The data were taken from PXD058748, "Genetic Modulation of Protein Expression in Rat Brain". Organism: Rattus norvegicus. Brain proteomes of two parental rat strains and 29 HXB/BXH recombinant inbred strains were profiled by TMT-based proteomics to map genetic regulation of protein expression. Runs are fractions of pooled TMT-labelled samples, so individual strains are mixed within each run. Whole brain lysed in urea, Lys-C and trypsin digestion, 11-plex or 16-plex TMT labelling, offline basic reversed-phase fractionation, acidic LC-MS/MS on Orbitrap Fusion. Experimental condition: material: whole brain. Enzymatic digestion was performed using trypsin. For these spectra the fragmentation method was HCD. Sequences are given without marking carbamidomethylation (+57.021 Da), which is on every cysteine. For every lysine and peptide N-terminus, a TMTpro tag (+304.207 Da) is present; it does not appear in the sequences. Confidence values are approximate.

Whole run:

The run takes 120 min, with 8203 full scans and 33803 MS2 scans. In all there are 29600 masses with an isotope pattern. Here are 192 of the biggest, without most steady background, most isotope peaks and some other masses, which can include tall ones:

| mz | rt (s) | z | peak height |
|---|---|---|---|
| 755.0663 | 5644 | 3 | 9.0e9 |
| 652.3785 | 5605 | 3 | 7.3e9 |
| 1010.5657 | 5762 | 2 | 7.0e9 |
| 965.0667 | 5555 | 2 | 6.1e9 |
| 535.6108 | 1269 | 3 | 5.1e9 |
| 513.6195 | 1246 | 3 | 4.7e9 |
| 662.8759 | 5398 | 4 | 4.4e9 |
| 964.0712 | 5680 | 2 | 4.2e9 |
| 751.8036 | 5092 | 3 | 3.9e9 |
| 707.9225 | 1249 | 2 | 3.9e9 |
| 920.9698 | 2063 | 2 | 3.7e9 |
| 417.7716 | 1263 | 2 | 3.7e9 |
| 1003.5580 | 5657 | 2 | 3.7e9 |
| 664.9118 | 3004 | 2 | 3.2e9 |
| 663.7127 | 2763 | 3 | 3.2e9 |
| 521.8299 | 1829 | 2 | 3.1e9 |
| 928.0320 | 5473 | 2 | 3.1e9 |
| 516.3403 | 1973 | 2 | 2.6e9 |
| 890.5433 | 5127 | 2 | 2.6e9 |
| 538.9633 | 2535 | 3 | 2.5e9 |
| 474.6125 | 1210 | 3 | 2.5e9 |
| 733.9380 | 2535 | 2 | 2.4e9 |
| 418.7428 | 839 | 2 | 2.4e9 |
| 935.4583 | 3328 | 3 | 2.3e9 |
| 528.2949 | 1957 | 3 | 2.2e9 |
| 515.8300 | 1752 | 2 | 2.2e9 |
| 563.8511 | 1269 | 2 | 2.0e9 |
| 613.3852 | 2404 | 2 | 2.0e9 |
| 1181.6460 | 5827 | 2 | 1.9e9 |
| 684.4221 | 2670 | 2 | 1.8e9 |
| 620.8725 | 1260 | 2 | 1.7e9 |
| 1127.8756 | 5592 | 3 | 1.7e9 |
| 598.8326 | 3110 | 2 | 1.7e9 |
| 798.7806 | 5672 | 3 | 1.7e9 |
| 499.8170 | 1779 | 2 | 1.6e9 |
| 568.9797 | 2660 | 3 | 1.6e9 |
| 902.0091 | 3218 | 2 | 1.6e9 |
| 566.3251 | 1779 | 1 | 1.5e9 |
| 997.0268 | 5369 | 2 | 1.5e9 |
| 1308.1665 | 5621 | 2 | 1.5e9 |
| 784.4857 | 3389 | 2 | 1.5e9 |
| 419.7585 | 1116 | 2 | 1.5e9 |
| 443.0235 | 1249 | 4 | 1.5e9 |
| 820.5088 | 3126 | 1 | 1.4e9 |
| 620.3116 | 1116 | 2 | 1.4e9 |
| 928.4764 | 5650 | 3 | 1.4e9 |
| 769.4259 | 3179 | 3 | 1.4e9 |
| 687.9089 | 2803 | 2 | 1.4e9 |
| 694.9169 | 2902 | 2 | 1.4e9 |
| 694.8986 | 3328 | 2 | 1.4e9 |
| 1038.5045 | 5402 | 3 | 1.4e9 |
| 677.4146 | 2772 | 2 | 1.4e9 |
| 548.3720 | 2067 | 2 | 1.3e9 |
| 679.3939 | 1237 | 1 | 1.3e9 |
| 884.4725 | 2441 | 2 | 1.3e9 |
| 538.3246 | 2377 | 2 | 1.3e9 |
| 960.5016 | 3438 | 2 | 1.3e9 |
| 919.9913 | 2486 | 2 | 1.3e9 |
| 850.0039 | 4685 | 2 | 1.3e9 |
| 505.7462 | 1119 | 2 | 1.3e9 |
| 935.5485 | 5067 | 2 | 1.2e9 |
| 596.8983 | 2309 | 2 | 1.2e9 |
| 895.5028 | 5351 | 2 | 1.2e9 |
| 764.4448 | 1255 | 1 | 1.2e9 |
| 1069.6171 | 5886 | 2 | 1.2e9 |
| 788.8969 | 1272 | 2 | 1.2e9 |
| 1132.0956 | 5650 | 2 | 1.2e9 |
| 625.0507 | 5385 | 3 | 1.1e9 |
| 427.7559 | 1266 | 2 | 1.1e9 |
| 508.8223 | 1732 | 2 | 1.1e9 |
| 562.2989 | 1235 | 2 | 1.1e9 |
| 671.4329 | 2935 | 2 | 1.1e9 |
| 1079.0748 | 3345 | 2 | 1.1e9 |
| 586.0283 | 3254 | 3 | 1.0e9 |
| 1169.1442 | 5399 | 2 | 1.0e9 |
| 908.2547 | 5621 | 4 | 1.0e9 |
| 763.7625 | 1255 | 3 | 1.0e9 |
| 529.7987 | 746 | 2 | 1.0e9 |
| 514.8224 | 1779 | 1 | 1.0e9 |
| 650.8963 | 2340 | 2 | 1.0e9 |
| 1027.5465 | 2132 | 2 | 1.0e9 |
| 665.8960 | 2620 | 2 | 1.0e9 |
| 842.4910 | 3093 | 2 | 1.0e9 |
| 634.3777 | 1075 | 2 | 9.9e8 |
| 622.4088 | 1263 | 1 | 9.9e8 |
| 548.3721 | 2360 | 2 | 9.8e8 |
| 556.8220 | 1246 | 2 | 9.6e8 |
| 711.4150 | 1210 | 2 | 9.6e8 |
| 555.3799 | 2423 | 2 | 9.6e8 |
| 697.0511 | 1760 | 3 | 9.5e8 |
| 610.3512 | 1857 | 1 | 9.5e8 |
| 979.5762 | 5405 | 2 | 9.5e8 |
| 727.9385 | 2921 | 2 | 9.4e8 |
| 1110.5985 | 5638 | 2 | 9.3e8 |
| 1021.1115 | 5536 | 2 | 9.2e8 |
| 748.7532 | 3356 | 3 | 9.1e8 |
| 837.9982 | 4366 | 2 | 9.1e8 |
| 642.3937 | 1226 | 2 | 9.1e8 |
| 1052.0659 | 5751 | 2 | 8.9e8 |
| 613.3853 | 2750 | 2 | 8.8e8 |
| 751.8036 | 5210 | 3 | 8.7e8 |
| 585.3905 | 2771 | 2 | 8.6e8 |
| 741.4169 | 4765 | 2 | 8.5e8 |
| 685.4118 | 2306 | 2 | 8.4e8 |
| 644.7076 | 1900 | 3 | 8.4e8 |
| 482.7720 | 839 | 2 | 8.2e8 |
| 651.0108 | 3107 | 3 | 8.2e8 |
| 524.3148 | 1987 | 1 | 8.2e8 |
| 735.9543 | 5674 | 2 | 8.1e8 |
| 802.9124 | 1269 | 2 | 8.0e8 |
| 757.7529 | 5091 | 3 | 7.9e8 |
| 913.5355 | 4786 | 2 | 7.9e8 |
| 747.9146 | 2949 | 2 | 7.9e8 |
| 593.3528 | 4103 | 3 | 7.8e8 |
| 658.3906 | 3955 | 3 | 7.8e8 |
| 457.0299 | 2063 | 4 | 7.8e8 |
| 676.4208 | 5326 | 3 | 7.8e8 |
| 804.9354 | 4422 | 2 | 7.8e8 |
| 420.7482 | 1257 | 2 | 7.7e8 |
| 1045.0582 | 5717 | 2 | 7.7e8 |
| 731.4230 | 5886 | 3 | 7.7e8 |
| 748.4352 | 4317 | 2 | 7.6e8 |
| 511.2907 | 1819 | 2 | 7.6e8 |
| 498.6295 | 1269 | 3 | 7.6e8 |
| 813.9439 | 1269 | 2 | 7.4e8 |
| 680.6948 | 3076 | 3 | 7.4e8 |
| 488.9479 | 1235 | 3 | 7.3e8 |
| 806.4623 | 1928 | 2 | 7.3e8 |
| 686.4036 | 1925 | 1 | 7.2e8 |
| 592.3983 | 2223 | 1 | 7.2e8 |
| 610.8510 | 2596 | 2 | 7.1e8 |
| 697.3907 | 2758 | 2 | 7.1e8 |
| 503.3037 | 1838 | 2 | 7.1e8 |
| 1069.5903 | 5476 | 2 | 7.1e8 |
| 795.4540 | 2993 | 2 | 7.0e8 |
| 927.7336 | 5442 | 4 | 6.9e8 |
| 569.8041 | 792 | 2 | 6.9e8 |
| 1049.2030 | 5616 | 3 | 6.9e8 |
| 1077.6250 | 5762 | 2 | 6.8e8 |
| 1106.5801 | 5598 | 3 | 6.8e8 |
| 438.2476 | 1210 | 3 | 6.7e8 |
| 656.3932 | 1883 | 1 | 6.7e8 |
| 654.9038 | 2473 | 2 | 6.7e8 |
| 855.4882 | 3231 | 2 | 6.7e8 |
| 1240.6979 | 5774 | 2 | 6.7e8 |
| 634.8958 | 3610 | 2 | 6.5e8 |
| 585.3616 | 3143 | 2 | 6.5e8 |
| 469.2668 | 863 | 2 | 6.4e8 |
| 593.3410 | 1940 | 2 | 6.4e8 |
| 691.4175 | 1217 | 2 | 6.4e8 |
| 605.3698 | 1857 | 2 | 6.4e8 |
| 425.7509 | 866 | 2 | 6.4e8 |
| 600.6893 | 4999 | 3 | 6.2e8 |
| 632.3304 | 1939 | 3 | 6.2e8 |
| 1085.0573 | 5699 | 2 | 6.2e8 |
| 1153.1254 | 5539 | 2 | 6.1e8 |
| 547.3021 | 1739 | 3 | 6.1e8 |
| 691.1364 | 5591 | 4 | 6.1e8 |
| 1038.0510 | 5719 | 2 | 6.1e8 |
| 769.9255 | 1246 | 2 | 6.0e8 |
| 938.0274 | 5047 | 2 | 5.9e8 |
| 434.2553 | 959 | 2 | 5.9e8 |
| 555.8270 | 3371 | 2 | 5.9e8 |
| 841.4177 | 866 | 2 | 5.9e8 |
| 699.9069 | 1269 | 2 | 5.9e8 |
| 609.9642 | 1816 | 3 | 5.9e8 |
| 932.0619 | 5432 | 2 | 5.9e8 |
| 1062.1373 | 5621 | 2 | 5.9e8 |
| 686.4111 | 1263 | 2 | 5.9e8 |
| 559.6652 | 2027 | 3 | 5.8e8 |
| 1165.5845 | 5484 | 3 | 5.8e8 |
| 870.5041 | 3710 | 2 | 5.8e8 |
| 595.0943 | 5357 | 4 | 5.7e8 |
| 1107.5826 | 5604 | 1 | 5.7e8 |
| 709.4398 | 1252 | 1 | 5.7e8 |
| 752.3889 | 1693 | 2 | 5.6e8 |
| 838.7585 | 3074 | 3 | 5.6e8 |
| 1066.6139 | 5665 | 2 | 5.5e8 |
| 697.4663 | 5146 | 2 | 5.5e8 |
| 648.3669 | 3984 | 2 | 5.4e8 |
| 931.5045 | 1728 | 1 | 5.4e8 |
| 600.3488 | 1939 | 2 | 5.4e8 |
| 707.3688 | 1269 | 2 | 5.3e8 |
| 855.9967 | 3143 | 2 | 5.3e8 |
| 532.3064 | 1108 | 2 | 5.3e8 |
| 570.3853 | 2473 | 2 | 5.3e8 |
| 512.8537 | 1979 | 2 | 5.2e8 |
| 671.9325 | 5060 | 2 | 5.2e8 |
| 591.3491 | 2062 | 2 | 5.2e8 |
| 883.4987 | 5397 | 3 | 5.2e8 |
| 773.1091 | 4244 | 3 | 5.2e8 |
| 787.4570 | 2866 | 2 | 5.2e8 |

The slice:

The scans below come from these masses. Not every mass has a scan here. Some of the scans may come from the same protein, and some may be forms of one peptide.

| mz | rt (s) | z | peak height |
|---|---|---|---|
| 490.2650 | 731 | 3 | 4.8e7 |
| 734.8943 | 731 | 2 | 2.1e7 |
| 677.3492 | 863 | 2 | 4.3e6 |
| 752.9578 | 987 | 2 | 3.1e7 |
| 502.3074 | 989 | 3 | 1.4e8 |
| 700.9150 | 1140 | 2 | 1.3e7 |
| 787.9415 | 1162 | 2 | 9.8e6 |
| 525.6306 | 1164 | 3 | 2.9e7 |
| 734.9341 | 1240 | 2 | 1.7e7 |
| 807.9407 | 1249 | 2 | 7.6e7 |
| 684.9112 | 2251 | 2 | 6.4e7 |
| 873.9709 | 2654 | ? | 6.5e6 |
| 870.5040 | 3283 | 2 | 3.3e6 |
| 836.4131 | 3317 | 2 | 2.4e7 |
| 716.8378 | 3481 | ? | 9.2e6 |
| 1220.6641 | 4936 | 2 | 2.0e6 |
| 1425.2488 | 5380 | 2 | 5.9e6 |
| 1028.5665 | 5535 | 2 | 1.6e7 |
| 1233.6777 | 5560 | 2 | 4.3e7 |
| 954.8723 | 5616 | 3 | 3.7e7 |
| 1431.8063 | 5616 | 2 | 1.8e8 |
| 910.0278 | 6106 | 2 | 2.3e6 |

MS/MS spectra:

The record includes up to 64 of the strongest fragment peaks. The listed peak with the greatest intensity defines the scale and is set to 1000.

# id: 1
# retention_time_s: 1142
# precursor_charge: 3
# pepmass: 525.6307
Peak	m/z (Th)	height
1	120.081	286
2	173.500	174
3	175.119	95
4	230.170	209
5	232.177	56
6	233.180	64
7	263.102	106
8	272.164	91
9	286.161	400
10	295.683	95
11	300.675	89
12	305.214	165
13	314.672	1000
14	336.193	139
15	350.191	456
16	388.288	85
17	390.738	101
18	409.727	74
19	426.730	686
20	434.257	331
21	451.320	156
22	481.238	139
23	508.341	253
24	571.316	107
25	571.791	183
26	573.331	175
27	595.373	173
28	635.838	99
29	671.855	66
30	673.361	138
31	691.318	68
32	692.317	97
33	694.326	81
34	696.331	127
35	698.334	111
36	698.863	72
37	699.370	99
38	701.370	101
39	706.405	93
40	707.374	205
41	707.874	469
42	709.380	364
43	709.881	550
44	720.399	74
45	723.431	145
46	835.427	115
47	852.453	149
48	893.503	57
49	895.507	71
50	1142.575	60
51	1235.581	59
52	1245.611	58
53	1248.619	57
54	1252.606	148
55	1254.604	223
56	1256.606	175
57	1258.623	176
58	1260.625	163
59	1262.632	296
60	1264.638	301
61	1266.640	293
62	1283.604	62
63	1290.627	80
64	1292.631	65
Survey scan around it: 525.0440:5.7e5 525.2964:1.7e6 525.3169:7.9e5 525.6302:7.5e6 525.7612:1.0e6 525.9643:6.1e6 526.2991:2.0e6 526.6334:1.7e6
Leading candidate: ERFDQSGK [0.99]
From: Tubulin polymerization-promoting protein (Tppp, D3ZQL7)
Annotation: b4^2+ at 426.730, b1 at 434.257, imm F at 120.081, y2 at 508.341, b2-17 at 573.331, y3 at 595.373, whole tag at 305.214, y1 at 451.320, b4 at 852.453, y4 at 723.431, b4-17 at 835.427, y7^2+ at 571.316, b2^2+ at 295.683, y4-17 at 706.405, b3-17 at 720.399

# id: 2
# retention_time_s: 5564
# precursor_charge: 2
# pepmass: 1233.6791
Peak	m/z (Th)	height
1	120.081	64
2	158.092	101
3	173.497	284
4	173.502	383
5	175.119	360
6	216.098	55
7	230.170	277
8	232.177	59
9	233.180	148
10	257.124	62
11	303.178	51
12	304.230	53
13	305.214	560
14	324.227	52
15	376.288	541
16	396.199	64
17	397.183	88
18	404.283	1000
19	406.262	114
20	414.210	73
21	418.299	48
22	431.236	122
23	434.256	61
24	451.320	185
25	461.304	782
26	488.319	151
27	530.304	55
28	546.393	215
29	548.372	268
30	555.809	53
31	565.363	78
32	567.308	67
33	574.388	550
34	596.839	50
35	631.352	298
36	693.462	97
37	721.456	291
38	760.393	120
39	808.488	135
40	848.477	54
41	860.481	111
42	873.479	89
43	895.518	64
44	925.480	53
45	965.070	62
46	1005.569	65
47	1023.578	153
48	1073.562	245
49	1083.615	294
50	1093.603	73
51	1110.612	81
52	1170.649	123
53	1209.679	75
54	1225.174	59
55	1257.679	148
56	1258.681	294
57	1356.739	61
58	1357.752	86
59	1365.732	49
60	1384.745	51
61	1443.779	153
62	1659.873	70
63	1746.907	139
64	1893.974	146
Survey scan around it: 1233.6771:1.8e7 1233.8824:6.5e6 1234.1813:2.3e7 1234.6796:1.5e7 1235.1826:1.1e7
Leading candidate: VGIFSSQSVSSPLLETVQQR [0.99]
From: Serine/arginine repetitive matrix 2 (Srrm2, A0A8I6A2Y2)
Annotation: b1 at 404.283, b2 at 461.304, whole tag at 305.214, b3 at 574.388, a1 at 376.288, y1 at 175.119, y5 at 631.352, y9 at 1083.615, b4 at 721.456, a3 at 546.393, b7 at 1023.578, y13 at 1443.779, y11 at 1257.679, b5 at 808.488, y10 at 1170.649, y3 at 431.236, y6 at 760.393, y1-17 at 158.092, a4 at 693.462, y7 at 873.479, y12 iso1 at 1357.752, b8 at 1110.612, b9 at 1209.679, y3-17 at 414.210, b7-18 at 1005.569, b6 at 895.518, imm F at 120.081, int(QQ) at 257.124, y12 at 1356.739, p-17^2+ at 1225.174, int(SQ) at 216.098, y4 at 530.304, int(PLL) at 324.227, y2 at 303.178, b11-18 at 1365.732

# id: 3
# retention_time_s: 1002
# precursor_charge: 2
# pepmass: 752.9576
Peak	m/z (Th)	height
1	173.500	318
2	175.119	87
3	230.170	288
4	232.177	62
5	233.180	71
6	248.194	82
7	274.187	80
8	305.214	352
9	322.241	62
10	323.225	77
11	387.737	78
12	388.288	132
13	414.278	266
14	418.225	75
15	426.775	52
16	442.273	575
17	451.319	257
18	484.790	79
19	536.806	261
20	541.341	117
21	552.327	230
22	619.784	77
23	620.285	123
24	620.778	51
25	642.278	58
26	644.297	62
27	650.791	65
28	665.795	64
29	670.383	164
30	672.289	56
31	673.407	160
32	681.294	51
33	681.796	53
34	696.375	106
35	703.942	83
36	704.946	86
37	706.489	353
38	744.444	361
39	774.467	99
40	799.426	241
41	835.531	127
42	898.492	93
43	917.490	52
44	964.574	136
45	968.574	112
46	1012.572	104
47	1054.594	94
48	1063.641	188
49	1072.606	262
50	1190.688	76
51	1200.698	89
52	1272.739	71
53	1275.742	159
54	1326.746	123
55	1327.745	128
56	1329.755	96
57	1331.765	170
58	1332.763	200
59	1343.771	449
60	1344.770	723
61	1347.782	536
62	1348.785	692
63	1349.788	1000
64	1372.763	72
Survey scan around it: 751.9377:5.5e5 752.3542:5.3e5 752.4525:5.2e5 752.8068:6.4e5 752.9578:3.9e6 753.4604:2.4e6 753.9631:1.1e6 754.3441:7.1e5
Leading candidate: HVEEVRK [0.99]
From: Stathmin (Stmn1, P13668)
Annotation: b1 at 442.273, p-17^2+ at 744.444, y3 at 706.489, whole tag at 305.214, a1 at 414.278, y1 at 451.319, b4 at 799.426, y6 at 1063.641, b3 at 670.383, y5 at 964.574, y4 at 835.531, b2 at 541.341, b6 at 1054.594, b5 at 898.492

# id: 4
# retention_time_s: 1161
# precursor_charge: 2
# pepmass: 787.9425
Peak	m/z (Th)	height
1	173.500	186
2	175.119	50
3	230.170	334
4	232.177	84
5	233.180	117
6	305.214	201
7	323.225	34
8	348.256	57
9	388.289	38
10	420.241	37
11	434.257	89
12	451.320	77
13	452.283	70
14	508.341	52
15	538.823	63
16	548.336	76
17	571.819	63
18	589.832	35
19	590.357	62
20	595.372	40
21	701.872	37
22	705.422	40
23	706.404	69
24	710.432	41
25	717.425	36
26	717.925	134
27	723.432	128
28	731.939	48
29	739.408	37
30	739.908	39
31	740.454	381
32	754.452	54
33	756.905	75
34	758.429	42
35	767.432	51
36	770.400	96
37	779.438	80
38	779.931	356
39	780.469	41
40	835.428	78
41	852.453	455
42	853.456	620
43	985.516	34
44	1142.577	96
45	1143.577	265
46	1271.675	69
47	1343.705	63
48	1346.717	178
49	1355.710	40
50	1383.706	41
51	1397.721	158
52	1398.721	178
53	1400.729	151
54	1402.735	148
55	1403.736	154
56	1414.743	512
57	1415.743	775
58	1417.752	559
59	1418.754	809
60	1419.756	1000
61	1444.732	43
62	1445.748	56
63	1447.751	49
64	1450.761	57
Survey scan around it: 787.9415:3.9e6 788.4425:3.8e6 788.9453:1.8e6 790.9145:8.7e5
The same neutral mass as scan 1, in a different charge state and at about the same time. Recurring here: scan 1's b1, b4, y1, y2, y3 and y4.
Leading candidate: ERFDQSGK [0.90]
From: Tubulin polymerization-promoting protein (Tppp, D3ZQL7)
Annotation: b4 at 852.453, whole tag at 305.214, y4 at 723.432, b1 at 434.257, b4-17 at 835.428, y1 at 451.320, y4-17 at 706.404, b2 at 590.357, y2 at 508.341, y3 at 595.372, y4-18 at 705.422

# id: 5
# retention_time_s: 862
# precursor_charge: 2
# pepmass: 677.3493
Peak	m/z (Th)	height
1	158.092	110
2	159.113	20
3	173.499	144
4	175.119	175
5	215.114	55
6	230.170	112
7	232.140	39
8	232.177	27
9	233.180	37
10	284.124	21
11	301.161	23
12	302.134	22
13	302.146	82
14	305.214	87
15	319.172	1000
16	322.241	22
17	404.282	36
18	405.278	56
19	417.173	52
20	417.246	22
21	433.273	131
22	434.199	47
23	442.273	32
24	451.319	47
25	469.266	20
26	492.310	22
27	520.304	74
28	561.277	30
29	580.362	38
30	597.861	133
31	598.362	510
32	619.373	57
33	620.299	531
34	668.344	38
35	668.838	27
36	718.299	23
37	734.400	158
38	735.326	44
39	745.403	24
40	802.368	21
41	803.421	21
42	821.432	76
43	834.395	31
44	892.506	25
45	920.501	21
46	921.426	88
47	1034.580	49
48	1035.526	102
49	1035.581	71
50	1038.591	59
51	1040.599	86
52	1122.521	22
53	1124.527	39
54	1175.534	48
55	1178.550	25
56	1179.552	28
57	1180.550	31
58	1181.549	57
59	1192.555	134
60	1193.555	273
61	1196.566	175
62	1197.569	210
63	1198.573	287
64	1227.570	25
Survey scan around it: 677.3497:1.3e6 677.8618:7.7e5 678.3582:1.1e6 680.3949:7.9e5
Leading candidate: QSVDSVDSGR [0.99]
From: Elongin-A (Eloa, Q63187)
Annotation: y3 at 319.172, y6 at 620.299, y1 at 175.119, b4 at 734.400, b1 at 433.273, y1-17 at 158.092, b7 at 1035.526, y9 at 921.426, whole tag at 305.214, y3-17 at 302.146, b5 at 821.432, b2 at 520.304, b3 at 619.373, a1 at 405.278, y2-17 at 215.114, y4-17 at 417.173, y4 at 434.199, y7 at 735.326, y2 at 232.140, p-18^2+ at 668.344, y8 at 834.395, p-17^2+ at 668.838, a6 at 892.506, y3-18 at 301.161, y7-17 at 718.299, a2 at 492.310, int(SVD) at 302.134, int(SVD-18) at 284.124, b6 at 920.501, b5-18 at 803.421

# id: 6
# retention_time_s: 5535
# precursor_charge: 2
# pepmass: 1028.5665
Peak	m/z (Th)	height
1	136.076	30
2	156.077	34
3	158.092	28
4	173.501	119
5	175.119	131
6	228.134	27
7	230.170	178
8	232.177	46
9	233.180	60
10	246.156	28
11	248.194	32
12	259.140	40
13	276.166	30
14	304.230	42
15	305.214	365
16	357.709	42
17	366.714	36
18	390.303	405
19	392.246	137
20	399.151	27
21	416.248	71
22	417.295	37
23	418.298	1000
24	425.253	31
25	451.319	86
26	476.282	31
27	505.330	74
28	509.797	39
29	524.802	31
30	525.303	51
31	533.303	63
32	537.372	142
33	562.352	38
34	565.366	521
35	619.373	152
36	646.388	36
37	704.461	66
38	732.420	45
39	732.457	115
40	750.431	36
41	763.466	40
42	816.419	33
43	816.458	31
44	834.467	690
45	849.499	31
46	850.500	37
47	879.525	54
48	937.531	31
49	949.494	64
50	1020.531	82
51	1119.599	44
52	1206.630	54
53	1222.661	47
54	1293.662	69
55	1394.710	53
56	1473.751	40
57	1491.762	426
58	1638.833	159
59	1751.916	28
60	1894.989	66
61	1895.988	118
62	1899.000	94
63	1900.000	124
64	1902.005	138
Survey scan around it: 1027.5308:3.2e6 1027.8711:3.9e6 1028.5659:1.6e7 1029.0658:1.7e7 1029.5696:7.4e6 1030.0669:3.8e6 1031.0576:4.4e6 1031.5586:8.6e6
Leading candidate: LFPTSSVADSTLGSLTR [0.99]
From: Regulating synaptic membrane exocytosis 3, isoform CRA_a (Rims3, A6IRZ7)
Annotation: b1 at 418.298, y8 at 834.467, b2 at 565.366, y15 at 1491.762, a1 at 390.303, whole tag at 305.214, y16 at 1638.833, a2 at 537.372, y1 at 175.119, y10 at 1020.531, y13 at 1293.662, y9 at 949.494, y5 at 533.303, y12 at 1206.630, y14 at 1394.710, b9 at 1222.661, y11 at 1119.599, y15-18 at 1473.751, y2-17 at 259.140, b4 at 763.466, b5 at 850.500, y6 at 646.388, b6 at 937.531, y4 at 476.282, y8-18 at 816.458, y2 at 276.166, y1-17 at 158.092

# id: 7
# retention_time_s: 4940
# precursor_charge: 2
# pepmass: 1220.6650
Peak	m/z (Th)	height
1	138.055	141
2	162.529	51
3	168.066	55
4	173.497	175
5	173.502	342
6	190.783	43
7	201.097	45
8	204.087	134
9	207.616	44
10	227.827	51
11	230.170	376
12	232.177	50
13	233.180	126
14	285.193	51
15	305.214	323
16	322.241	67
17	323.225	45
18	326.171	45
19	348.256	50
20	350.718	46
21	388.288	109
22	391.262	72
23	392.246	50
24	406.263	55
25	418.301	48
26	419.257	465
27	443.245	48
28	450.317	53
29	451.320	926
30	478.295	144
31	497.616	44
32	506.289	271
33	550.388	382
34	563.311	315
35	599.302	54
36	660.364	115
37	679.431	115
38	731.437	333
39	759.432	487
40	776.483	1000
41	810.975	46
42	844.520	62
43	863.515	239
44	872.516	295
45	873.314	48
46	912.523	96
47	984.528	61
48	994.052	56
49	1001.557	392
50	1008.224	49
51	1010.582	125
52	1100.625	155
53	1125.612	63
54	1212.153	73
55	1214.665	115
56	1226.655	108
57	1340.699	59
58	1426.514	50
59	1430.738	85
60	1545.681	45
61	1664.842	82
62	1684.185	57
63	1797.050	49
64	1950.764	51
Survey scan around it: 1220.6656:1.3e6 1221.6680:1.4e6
Leading candidate: NSGPVLEVNTDFSPEVK [0.99]
From: Serine/arginine repetitive matrix 2 (Srrm2, A0A8I6A2Y2)
Annotation: y4 at 776.483, y1 at 451.320, b5 at 759.432, b1 at 419.257, b7 at 1001.557, y2 at 550.388, a5 at 731.437, whole tag at 305.214, b3 at 563.311, b6 at 872.516, b2 at 506.289, y5 at 863.515, b8 at 1100.625, a2 at 478.295, y6 at 1010.582, b9 at 1214.665, y3 at 679.431, b4 at 660.364, y8 at 1226.655, b11 at 1430.738, b13 at 1664.842, p-17^2+ at 1212.153, a1 at 391.262, y7 at 1125.612, a6 at 844.520, b7-17 at 984.528, y9 at 1340.699, int(PEV) at 326.171

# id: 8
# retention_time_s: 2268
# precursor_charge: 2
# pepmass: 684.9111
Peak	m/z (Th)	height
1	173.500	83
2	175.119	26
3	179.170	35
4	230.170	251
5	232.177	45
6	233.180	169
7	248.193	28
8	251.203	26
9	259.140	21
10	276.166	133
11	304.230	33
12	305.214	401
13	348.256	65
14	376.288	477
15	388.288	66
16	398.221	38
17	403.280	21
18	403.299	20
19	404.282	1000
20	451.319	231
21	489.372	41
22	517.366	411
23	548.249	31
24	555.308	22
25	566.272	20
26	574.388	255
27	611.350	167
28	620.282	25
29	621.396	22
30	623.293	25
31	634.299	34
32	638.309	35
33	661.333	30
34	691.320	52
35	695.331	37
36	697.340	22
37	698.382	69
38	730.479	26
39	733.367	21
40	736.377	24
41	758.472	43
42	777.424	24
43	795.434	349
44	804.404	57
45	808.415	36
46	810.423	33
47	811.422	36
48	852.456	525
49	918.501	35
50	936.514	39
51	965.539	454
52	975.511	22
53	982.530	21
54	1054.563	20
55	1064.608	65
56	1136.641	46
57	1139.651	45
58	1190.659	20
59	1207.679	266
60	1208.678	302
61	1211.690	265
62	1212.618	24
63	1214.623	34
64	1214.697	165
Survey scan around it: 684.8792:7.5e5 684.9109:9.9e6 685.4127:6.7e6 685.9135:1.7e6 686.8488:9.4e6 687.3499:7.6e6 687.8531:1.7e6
Leading candidate: VLGPSCK [0.99]
From: Gamma-adducin (Add3, Q62847)
Annotation: b1 at 404.282, y5 at 852.456, a1 at 376.288, y6 at 965.539, b2 at 517.366, whole tag at 305.214, y4 at 795.434, b3 at 574.388, y1 at 451.319, y2 at 611.350, y3 at 698.382, b5 at 758.472, a2 at 489.372, y4^2+ at 398.221, b6 at 918.501, a5 at 730.479, y4-18 at 777.424

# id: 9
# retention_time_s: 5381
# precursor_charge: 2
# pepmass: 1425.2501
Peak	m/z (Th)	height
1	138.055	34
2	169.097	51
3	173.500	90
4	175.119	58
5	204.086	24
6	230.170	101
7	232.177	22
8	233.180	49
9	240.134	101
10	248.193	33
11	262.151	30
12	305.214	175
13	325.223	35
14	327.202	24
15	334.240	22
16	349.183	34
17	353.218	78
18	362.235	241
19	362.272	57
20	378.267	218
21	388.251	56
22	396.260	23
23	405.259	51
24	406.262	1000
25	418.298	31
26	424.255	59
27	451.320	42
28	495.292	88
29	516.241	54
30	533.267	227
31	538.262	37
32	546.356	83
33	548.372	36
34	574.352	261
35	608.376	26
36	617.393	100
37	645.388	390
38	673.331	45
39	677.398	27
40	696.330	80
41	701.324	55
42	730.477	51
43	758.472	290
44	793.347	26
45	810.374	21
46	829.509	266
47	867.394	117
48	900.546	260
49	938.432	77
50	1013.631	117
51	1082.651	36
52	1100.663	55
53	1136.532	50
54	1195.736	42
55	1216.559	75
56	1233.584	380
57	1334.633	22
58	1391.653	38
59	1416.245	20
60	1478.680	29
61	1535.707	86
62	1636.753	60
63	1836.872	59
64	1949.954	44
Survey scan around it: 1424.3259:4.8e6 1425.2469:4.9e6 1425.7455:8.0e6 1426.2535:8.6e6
Leading candidate: TPAALAALSLTGSGTPPTAGNYPSSSR [0.99]
From: Serine/arginine repetitive matrix 2 (Srrm2, A0A8I6A2Y2)
Annotation: b1 at 406.262, b4 at 645.388, y12 at 1233.584, b5 at 758.472, b6 at 829.509, b3 at 574.352, b7 at 900.546, y5 at 533.267, a1 at 378.267, whole tag at 305.214, b8 at 1013.631, y8 at 867.394, int(PAA) at 240.134, a4 at 617.393, int(PAALAA) at 495.292, y16 at 1535.707, a3 at 546.356, y6 at 696.330, int(PAAL) at 353.218, y9 at 938.432, y12-17 at 1216.559, y17 at 1636.753, int(PAALA) at 424.255, y19 at 1836.872, y1 at 175.119, b9 at 1100.663, y5-17 at 516.241, a5 at 730.477, int(PA) at 169.097, y11 at 1136.532, y20 at 1949.954, b10-18 at 1195.736, y14 at 1391.653, int(PPTAGN) at 538.262, b9-18 at 1082.651, y3 at 349.183, y2 at 262.151, y15 at 1478.680, y7-17 at 793.347, int(AALA) at 327.202, y13 at 1334.633, y7 at 810.374, p-18^2+ at 1416.245

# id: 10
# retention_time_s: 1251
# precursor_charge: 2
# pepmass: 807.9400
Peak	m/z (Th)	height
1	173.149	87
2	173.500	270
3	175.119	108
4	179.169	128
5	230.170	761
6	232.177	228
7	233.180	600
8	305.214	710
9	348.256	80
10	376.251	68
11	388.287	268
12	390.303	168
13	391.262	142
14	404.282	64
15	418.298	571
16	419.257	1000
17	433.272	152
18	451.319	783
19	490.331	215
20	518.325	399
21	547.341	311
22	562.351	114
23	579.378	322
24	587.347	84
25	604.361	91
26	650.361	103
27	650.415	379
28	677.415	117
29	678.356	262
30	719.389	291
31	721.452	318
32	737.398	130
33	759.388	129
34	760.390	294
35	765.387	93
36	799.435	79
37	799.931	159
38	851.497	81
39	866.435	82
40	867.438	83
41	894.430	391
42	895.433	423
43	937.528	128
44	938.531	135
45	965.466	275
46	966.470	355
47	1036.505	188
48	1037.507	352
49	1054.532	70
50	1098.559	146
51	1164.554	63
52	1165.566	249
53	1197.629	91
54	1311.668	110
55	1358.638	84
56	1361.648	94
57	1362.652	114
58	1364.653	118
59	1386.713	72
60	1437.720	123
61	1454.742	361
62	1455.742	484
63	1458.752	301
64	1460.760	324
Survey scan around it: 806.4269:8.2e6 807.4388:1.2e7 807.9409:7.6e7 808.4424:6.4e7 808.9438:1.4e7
Leading candidate: NVCSEAAQK [0.99]
From: Ribulose-phosphate 3-epimerase (Rpe, A0A8I6GEB4)
Annotation: b1 at 419.257, y1 at 451.319, whole tag at 305.214, b5 iso1 at 895.433, b2 at 518.325, b5 at 894.430, y3 at 650.415, y2 at 579.378, y4 at 721.452, b6 at 965.466, b3 at 678.356, a2 at 490.331, b7 at 1036.505, a1 at 391.262, y6 iso1 at 938.531, a4 at 737.398, y6 at 937.528, y2-17 at 562.351, a3 at 650.361, b4 at 765.387, a5 iso1 at 867.438, a5 at 866.435, p-17^2+ at 799.435, b8 at 1164.554

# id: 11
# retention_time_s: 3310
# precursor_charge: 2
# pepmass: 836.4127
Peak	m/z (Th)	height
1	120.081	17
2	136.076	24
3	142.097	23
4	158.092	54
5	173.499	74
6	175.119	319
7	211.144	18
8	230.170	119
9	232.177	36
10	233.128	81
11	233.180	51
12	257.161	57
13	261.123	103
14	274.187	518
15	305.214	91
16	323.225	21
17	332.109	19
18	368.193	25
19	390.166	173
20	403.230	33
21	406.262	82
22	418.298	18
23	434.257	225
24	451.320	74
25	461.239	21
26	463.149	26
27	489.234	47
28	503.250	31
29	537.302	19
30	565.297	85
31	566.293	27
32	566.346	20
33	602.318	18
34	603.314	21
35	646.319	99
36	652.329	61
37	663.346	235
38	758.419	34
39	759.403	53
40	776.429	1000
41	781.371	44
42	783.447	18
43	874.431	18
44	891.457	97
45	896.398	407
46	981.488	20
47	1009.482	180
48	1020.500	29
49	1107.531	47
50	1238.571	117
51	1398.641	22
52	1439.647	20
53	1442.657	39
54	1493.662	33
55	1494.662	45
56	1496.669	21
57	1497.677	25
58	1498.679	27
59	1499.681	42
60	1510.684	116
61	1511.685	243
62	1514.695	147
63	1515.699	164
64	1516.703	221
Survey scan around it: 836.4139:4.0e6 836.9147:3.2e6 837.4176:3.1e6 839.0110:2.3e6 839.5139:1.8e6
Leading candidate: EMSEDLPYEVR [0.99]
From: Aspartoacylase (Aspa, Q9R1T5)
Annotation: y6 at 776.429, y2 at 274.187, b5 at 896.398, y1 at 175.119, y5 at 663.346, b1 at 434.257, b6 at 1009.482, int(PYE) at 390.166, y10 at 1238.571, int(PY) at 261.123, y5-17 at 646.319, y7 at 891.457, whole tag at 305.214, b2 at 565.297, a1 at 406.262, int(PY-28) at 233.128, b3 at 652.329, y2-17 at 257.161, y1-17 at 158.092, y6-17 at 759.403, int(DLPY) at 489.234, y9 at 1107.531, b4 at 781.371, y6-18 at 758.419, y3 at 403.230, int(LPYE) at 503.250, y8 at 1020.500, y4 at 566.293, int(MSED) at 463.149, imm Y at 136.076, b9 at 1398.641, a6 at 981.488, a2 at 537.302, int(SED) at 332.109, y7-17 at 874.431, int(LP) at 211.144

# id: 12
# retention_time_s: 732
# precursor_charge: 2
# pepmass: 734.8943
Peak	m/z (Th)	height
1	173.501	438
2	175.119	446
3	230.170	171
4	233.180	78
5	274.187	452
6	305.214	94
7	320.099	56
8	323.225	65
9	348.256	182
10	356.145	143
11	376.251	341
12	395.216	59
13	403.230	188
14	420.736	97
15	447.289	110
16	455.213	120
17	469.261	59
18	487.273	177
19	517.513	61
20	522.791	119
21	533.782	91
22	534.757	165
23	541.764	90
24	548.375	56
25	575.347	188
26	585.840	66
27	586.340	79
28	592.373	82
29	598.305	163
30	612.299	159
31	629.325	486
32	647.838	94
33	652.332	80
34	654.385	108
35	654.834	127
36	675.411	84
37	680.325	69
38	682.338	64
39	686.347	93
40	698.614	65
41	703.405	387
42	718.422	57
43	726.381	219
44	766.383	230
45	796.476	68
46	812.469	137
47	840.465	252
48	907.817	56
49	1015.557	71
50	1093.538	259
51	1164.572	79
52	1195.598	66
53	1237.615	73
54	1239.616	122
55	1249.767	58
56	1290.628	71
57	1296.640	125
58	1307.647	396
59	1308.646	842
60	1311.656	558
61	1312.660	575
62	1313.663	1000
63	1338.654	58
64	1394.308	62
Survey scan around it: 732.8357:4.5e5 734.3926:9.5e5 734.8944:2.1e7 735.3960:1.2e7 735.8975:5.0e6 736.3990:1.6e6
Leading candidate: AAQQHPEEVR [0.99]
From: Dipeptidyl peptidase 3 (Dpp3, O55096)
Annotation: y5 at 629.325, y2 at 274.187, y1 at 175.119, b4 at 703.405, b1 at 376.251, y9 at 1093.538, b5 at 840.465, y6 at 766.383, p-17^2+ at 726.381, b3 at 575.347, y3 at 403.230, a1 at 348.256, b8^2+ at 598.305, y5-17 at 612.299, int(PEE) at 356.145, a5 at 812.469, int(PEEV) at 455.213, b2 at 447.289, b5^2+ at 420.736, whole tag at 305.214, b9^2+ at 647.838, b7^2+ at 533.782, a4 at 675.411, b8 at 1195.598, b6^2+ at 469.261

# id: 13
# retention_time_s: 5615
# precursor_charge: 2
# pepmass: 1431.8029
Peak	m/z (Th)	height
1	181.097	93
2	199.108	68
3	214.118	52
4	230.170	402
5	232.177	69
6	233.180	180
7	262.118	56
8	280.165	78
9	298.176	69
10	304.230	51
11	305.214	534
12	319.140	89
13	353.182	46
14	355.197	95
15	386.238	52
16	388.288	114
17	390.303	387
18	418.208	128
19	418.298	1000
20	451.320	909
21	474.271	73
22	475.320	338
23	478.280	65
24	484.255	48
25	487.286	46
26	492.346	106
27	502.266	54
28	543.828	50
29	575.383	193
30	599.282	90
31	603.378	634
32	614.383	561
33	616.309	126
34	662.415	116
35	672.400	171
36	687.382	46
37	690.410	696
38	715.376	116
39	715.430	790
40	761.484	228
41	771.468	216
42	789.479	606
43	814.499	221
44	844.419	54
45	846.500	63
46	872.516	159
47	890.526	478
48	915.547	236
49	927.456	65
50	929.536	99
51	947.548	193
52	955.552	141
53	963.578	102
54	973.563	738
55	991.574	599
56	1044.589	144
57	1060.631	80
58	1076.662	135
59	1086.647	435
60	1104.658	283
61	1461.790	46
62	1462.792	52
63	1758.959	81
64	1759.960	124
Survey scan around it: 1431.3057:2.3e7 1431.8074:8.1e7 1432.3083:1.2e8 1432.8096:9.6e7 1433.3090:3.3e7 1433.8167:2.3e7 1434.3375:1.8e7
Leading candidate: LGQSVTTIPTVGFNVETVTYK [0.99]
From: ADP-ribosylation factor 6 (Arf6, P62332)
Annotation: b1 at 418.298, y1 at 451.320, y3 at 715.430, b7-18 at 973.563, b4 at 690.410, b3 at 603.378, b5 at 789.479, b7 at 991.574, y2 at 614.383, whole tag at 305.214, b6 at 890.526, b8-18 at 1086.647, a1 at 390.303, b2 at 475.320, b8 at 1104.658, y5 at 915.547, a5 at 761.484, y4 at 814.499, b5-18 at 771.468, a3 at 575.383, b4-18 at 672.400, b6-18 at 872.516, y6 at 1044.589, a8 at 1076.662, int(VGFN) at 418.208, int(PTVGFN) at 616.309, y13 iso1 at 1759.960, a4 at 662.415, a7 at 963.578, int(PTVG) at 355.197, int(PT-18) at 181.097, int(GFN) at 319.140, y13 at 1758.959, int(PTV-18) at 280.165, int(PTV) at 298.176, int(PT) at 199.108, int(FN) at 262.118, int(PTVGF) at 502.266, int(NV) at 214.118, y10 iso1 at 1462.792, y10 at 1461.790

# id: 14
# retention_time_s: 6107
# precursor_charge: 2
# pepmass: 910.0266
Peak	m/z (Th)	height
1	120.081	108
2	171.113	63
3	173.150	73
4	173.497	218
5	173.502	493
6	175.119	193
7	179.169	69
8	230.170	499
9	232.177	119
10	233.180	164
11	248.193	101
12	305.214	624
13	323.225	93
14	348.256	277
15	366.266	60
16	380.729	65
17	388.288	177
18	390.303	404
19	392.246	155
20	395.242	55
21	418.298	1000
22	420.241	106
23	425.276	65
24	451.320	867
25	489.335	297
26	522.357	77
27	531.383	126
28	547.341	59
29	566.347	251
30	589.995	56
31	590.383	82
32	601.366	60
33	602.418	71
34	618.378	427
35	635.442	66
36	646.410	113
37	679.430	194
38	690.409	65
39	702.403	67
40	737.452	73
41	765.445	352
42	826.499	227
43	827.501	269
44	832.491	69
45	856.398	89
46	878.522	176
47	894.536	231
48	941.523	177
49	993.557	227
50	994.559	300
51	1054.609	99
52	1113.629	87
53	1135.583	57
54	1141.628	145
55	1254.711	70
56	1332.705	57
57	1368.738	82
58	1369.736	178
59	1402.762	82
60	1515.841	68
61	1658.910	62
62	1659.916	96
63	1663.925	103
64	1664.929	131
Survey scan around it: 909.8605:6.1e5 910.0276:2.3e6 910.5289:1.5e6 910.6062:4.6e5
Leading candidate: LAEFIDFLDK [0.99]
From: GDP-fucose protein O-fucosyltransferase 4 (Fut11, Q68FV3)
Annotation: b1 at 418.298, y1 at 451.320, whole tag at 305.214, b3 at 618.378, a1 at 390.303, b4 at 765.445, b2 at 489.335, y2 at 566.347, y4 at 826.499, b6 at 993.557, y3 at 679.430, y5 at 941.523, b5 at 878.522, imm F at 120.081, y6 at 1054.609, a3 at 590.383, b9 at 1368.738, a4 at 737.452

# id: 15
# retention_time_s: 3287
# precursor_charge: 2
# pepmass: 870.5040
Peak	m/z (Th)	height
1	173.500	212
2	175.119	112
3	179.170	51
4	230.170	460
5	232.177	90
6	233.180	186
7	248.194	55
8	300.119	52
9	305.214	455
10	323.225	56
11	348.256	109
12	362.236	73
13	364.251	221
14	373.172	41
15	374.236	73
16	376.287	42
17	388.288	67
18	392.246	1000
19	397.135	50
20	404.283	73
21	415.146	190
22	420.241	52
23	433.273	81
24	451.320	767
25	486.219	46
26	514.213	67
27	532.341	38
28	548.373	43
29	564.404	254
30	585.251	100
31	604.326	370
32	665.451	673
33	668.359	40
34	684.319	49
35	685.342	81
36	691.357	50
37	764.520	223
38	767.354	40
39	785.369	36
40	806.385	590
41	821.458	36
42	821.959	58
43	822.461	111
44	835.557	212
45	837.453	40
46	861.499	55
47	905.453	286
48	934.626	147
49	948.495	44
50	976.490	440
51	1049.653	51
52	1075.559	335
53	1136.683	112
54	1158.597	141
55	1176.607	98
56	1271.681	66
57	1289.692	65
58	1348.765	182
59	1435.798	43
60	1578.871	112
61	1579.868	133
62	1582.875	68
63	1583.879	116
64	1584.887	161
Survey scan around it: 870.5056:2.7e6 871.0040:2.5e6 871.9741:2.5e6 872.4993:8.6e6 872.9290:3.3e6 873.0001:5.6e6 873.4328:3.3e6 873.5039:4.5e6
Leading candidate: SPDSDVAVTLK [0.99]
From: Eukaryotic translation initiation factor 5B (Eif5b, B2GUV7)
Annotation: b1 at 392.246, y1 at 451.320, y3 at 665.451, b5 at 806.385, whole tag at 305.214, b7 at 976.490, b3 at 604.326, b8 at 1075.559, b6 at 905.453, y2 at 564.404, y4 at 764.520, a1 at 364.251, y5 at 835.557, int(PDSD) at 415.146, y10 at 1348.765, y6 at 934.626, b9-18 at 1158.597, y8 at 1136.683, int(PDSDVA) at 585.251, b9 at 1176.607, int(PDSDV) at 514.213, b10-18 at 1271.681, b10 at 1289.692, p-18^2+ at 861.499, int(PDS) at 300.119, y7 at 1049.653, b4 at 691.357, a7 at 948.495, int(SDVA) at 373.172

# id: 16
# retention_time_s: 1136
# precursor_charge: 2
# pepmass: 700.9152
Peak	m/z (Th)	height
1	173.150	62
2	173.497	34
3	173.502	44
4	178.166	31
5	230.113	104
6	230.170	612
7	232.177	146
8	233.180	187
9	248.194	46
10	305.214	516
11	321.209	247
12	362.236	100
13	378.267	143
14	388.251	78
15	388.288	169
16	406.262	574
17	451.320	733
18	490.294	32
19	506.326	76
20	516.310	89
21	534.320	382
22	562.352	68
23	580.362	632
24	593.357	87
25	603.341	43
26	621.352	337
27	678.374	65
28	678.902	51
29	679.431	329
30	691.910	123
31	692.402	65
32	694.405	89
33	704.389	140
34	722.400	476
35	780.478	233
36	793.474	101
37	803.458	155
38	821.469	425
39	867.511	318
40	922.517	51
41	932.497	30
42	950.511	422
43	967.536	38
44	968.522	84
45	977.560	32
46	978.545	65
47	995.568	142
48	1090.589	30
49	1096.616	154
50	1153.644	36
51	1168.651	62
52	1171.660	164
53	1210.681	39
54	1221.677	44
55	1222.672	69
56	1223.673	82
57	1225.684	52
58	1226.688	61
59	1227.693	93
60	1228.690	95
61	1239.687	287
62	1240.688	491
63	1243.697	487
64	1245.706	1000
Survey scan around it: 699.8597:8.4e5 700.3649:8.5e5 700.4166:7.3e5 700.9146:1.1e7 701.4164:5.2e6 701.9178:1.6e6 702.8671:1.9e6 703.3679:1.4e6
Leading candidate: TQSTVEK [0.99]
From: Glycerol kinase (Gk, Q63060)
Annotation: y1 at 451.320, y2 at 580.362, b1 at 406.262, whole tag at 305.214, b4 at 722.400, b5 at 821.469, b6 at 950.511, b2 at 534.320, b3 at 621.352, y3 at 679.431, y5 at 867.511, y4 at 780.478, b5-18 at 803.458, a1 at 378.267, y6 at 995.568, b4-18 at 704.389, p-18^2+ at 691.910, a5 at 793.474, a4 at 694.405, b2-18 at 516.310, a3 at 593.357, a2 at 506.326, y2-18 at 562.352, y6-17 at 978.545, p-17^2+ at 692.402, a6 at 922.517, b3-18 at 603.341, y6-18 at 977.560, b6-18 at 932.497

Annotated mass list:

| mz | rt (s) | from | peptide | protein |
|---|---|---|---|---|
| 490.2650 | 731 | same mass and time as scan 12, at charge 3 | AAQQHPEEVR | Dpp3 |
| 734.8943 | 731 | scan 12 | AAQQHPEEVR | Dpp3 |
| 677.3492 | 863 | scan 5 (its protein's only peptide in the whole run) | QSVDSVDSGR | Eloa (rests on one peptide) |
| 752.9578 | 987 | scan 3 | HVEEVRK | Stmn1 |
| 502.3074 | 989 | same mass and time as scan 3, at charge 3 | HVEEVRK | Stmn1 |
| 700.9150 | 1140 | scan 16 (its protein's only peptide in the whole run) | TQSTVEK | Gk (rests on one peptide) |
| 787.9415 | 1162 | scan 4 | ERFDQSGK | Tppp |
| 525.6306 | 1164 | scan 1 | ERFDQSGK | Tppp |
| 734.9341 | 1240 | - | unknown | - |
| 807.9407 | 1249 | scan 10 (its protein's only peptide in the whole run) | NVCSEAAQK | Rpe (rests on one peptide) |
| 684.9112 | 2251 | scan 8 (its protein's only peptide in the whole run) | VLGPSCK | Add3 (rests on one peptide) |
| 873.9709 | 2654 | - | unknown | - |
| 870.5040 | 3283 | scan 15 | SPDSDVAVTLK | Eif5b |
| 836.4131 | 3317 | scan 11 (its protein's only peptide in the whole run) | EMSEDLPYEVR | Aspa (rests on one peptide) |
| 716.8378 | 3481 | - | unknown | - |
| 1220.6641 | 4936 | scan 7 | NSGPVLEVNTDFSPEVK | Srrm2 |
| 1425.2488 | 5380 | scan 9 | TPAALAALSLTGSGTPPTAGNYPSSSR | Srrm2 |
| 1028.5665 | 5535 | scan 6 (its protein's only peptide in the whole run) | LFPTSSVADSTLGSLTR | Rims3 (rests on one peptide) |
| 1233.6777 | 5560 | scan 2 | VGIFSSQSVSSPLLETVQQR | Srrm2 |
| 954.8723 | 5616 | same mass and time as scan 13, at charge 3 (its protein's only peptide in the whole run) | LGQSVTTIPTVGFNVETVTYK | Arf6 (rests on one peptide) |
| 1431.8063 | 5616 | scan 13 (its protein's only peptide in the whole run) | LGQSVTTIPTVGFNVETVTYK | Arf6 (rests on one peptide) |
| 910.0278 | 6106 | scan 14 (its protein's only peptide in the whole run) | LAEFIDFLDK | Fut11 (rests on one peptide) |

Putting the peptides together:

- Scans 2, 7 and 9: 3 peptides of Serine/arginine repetitive matrix 2 (Srrm2, A0A8I6A2Y2). These scans cover residues 1294-1310, 1352-1371 and 2258-2284 of its 2707 residues.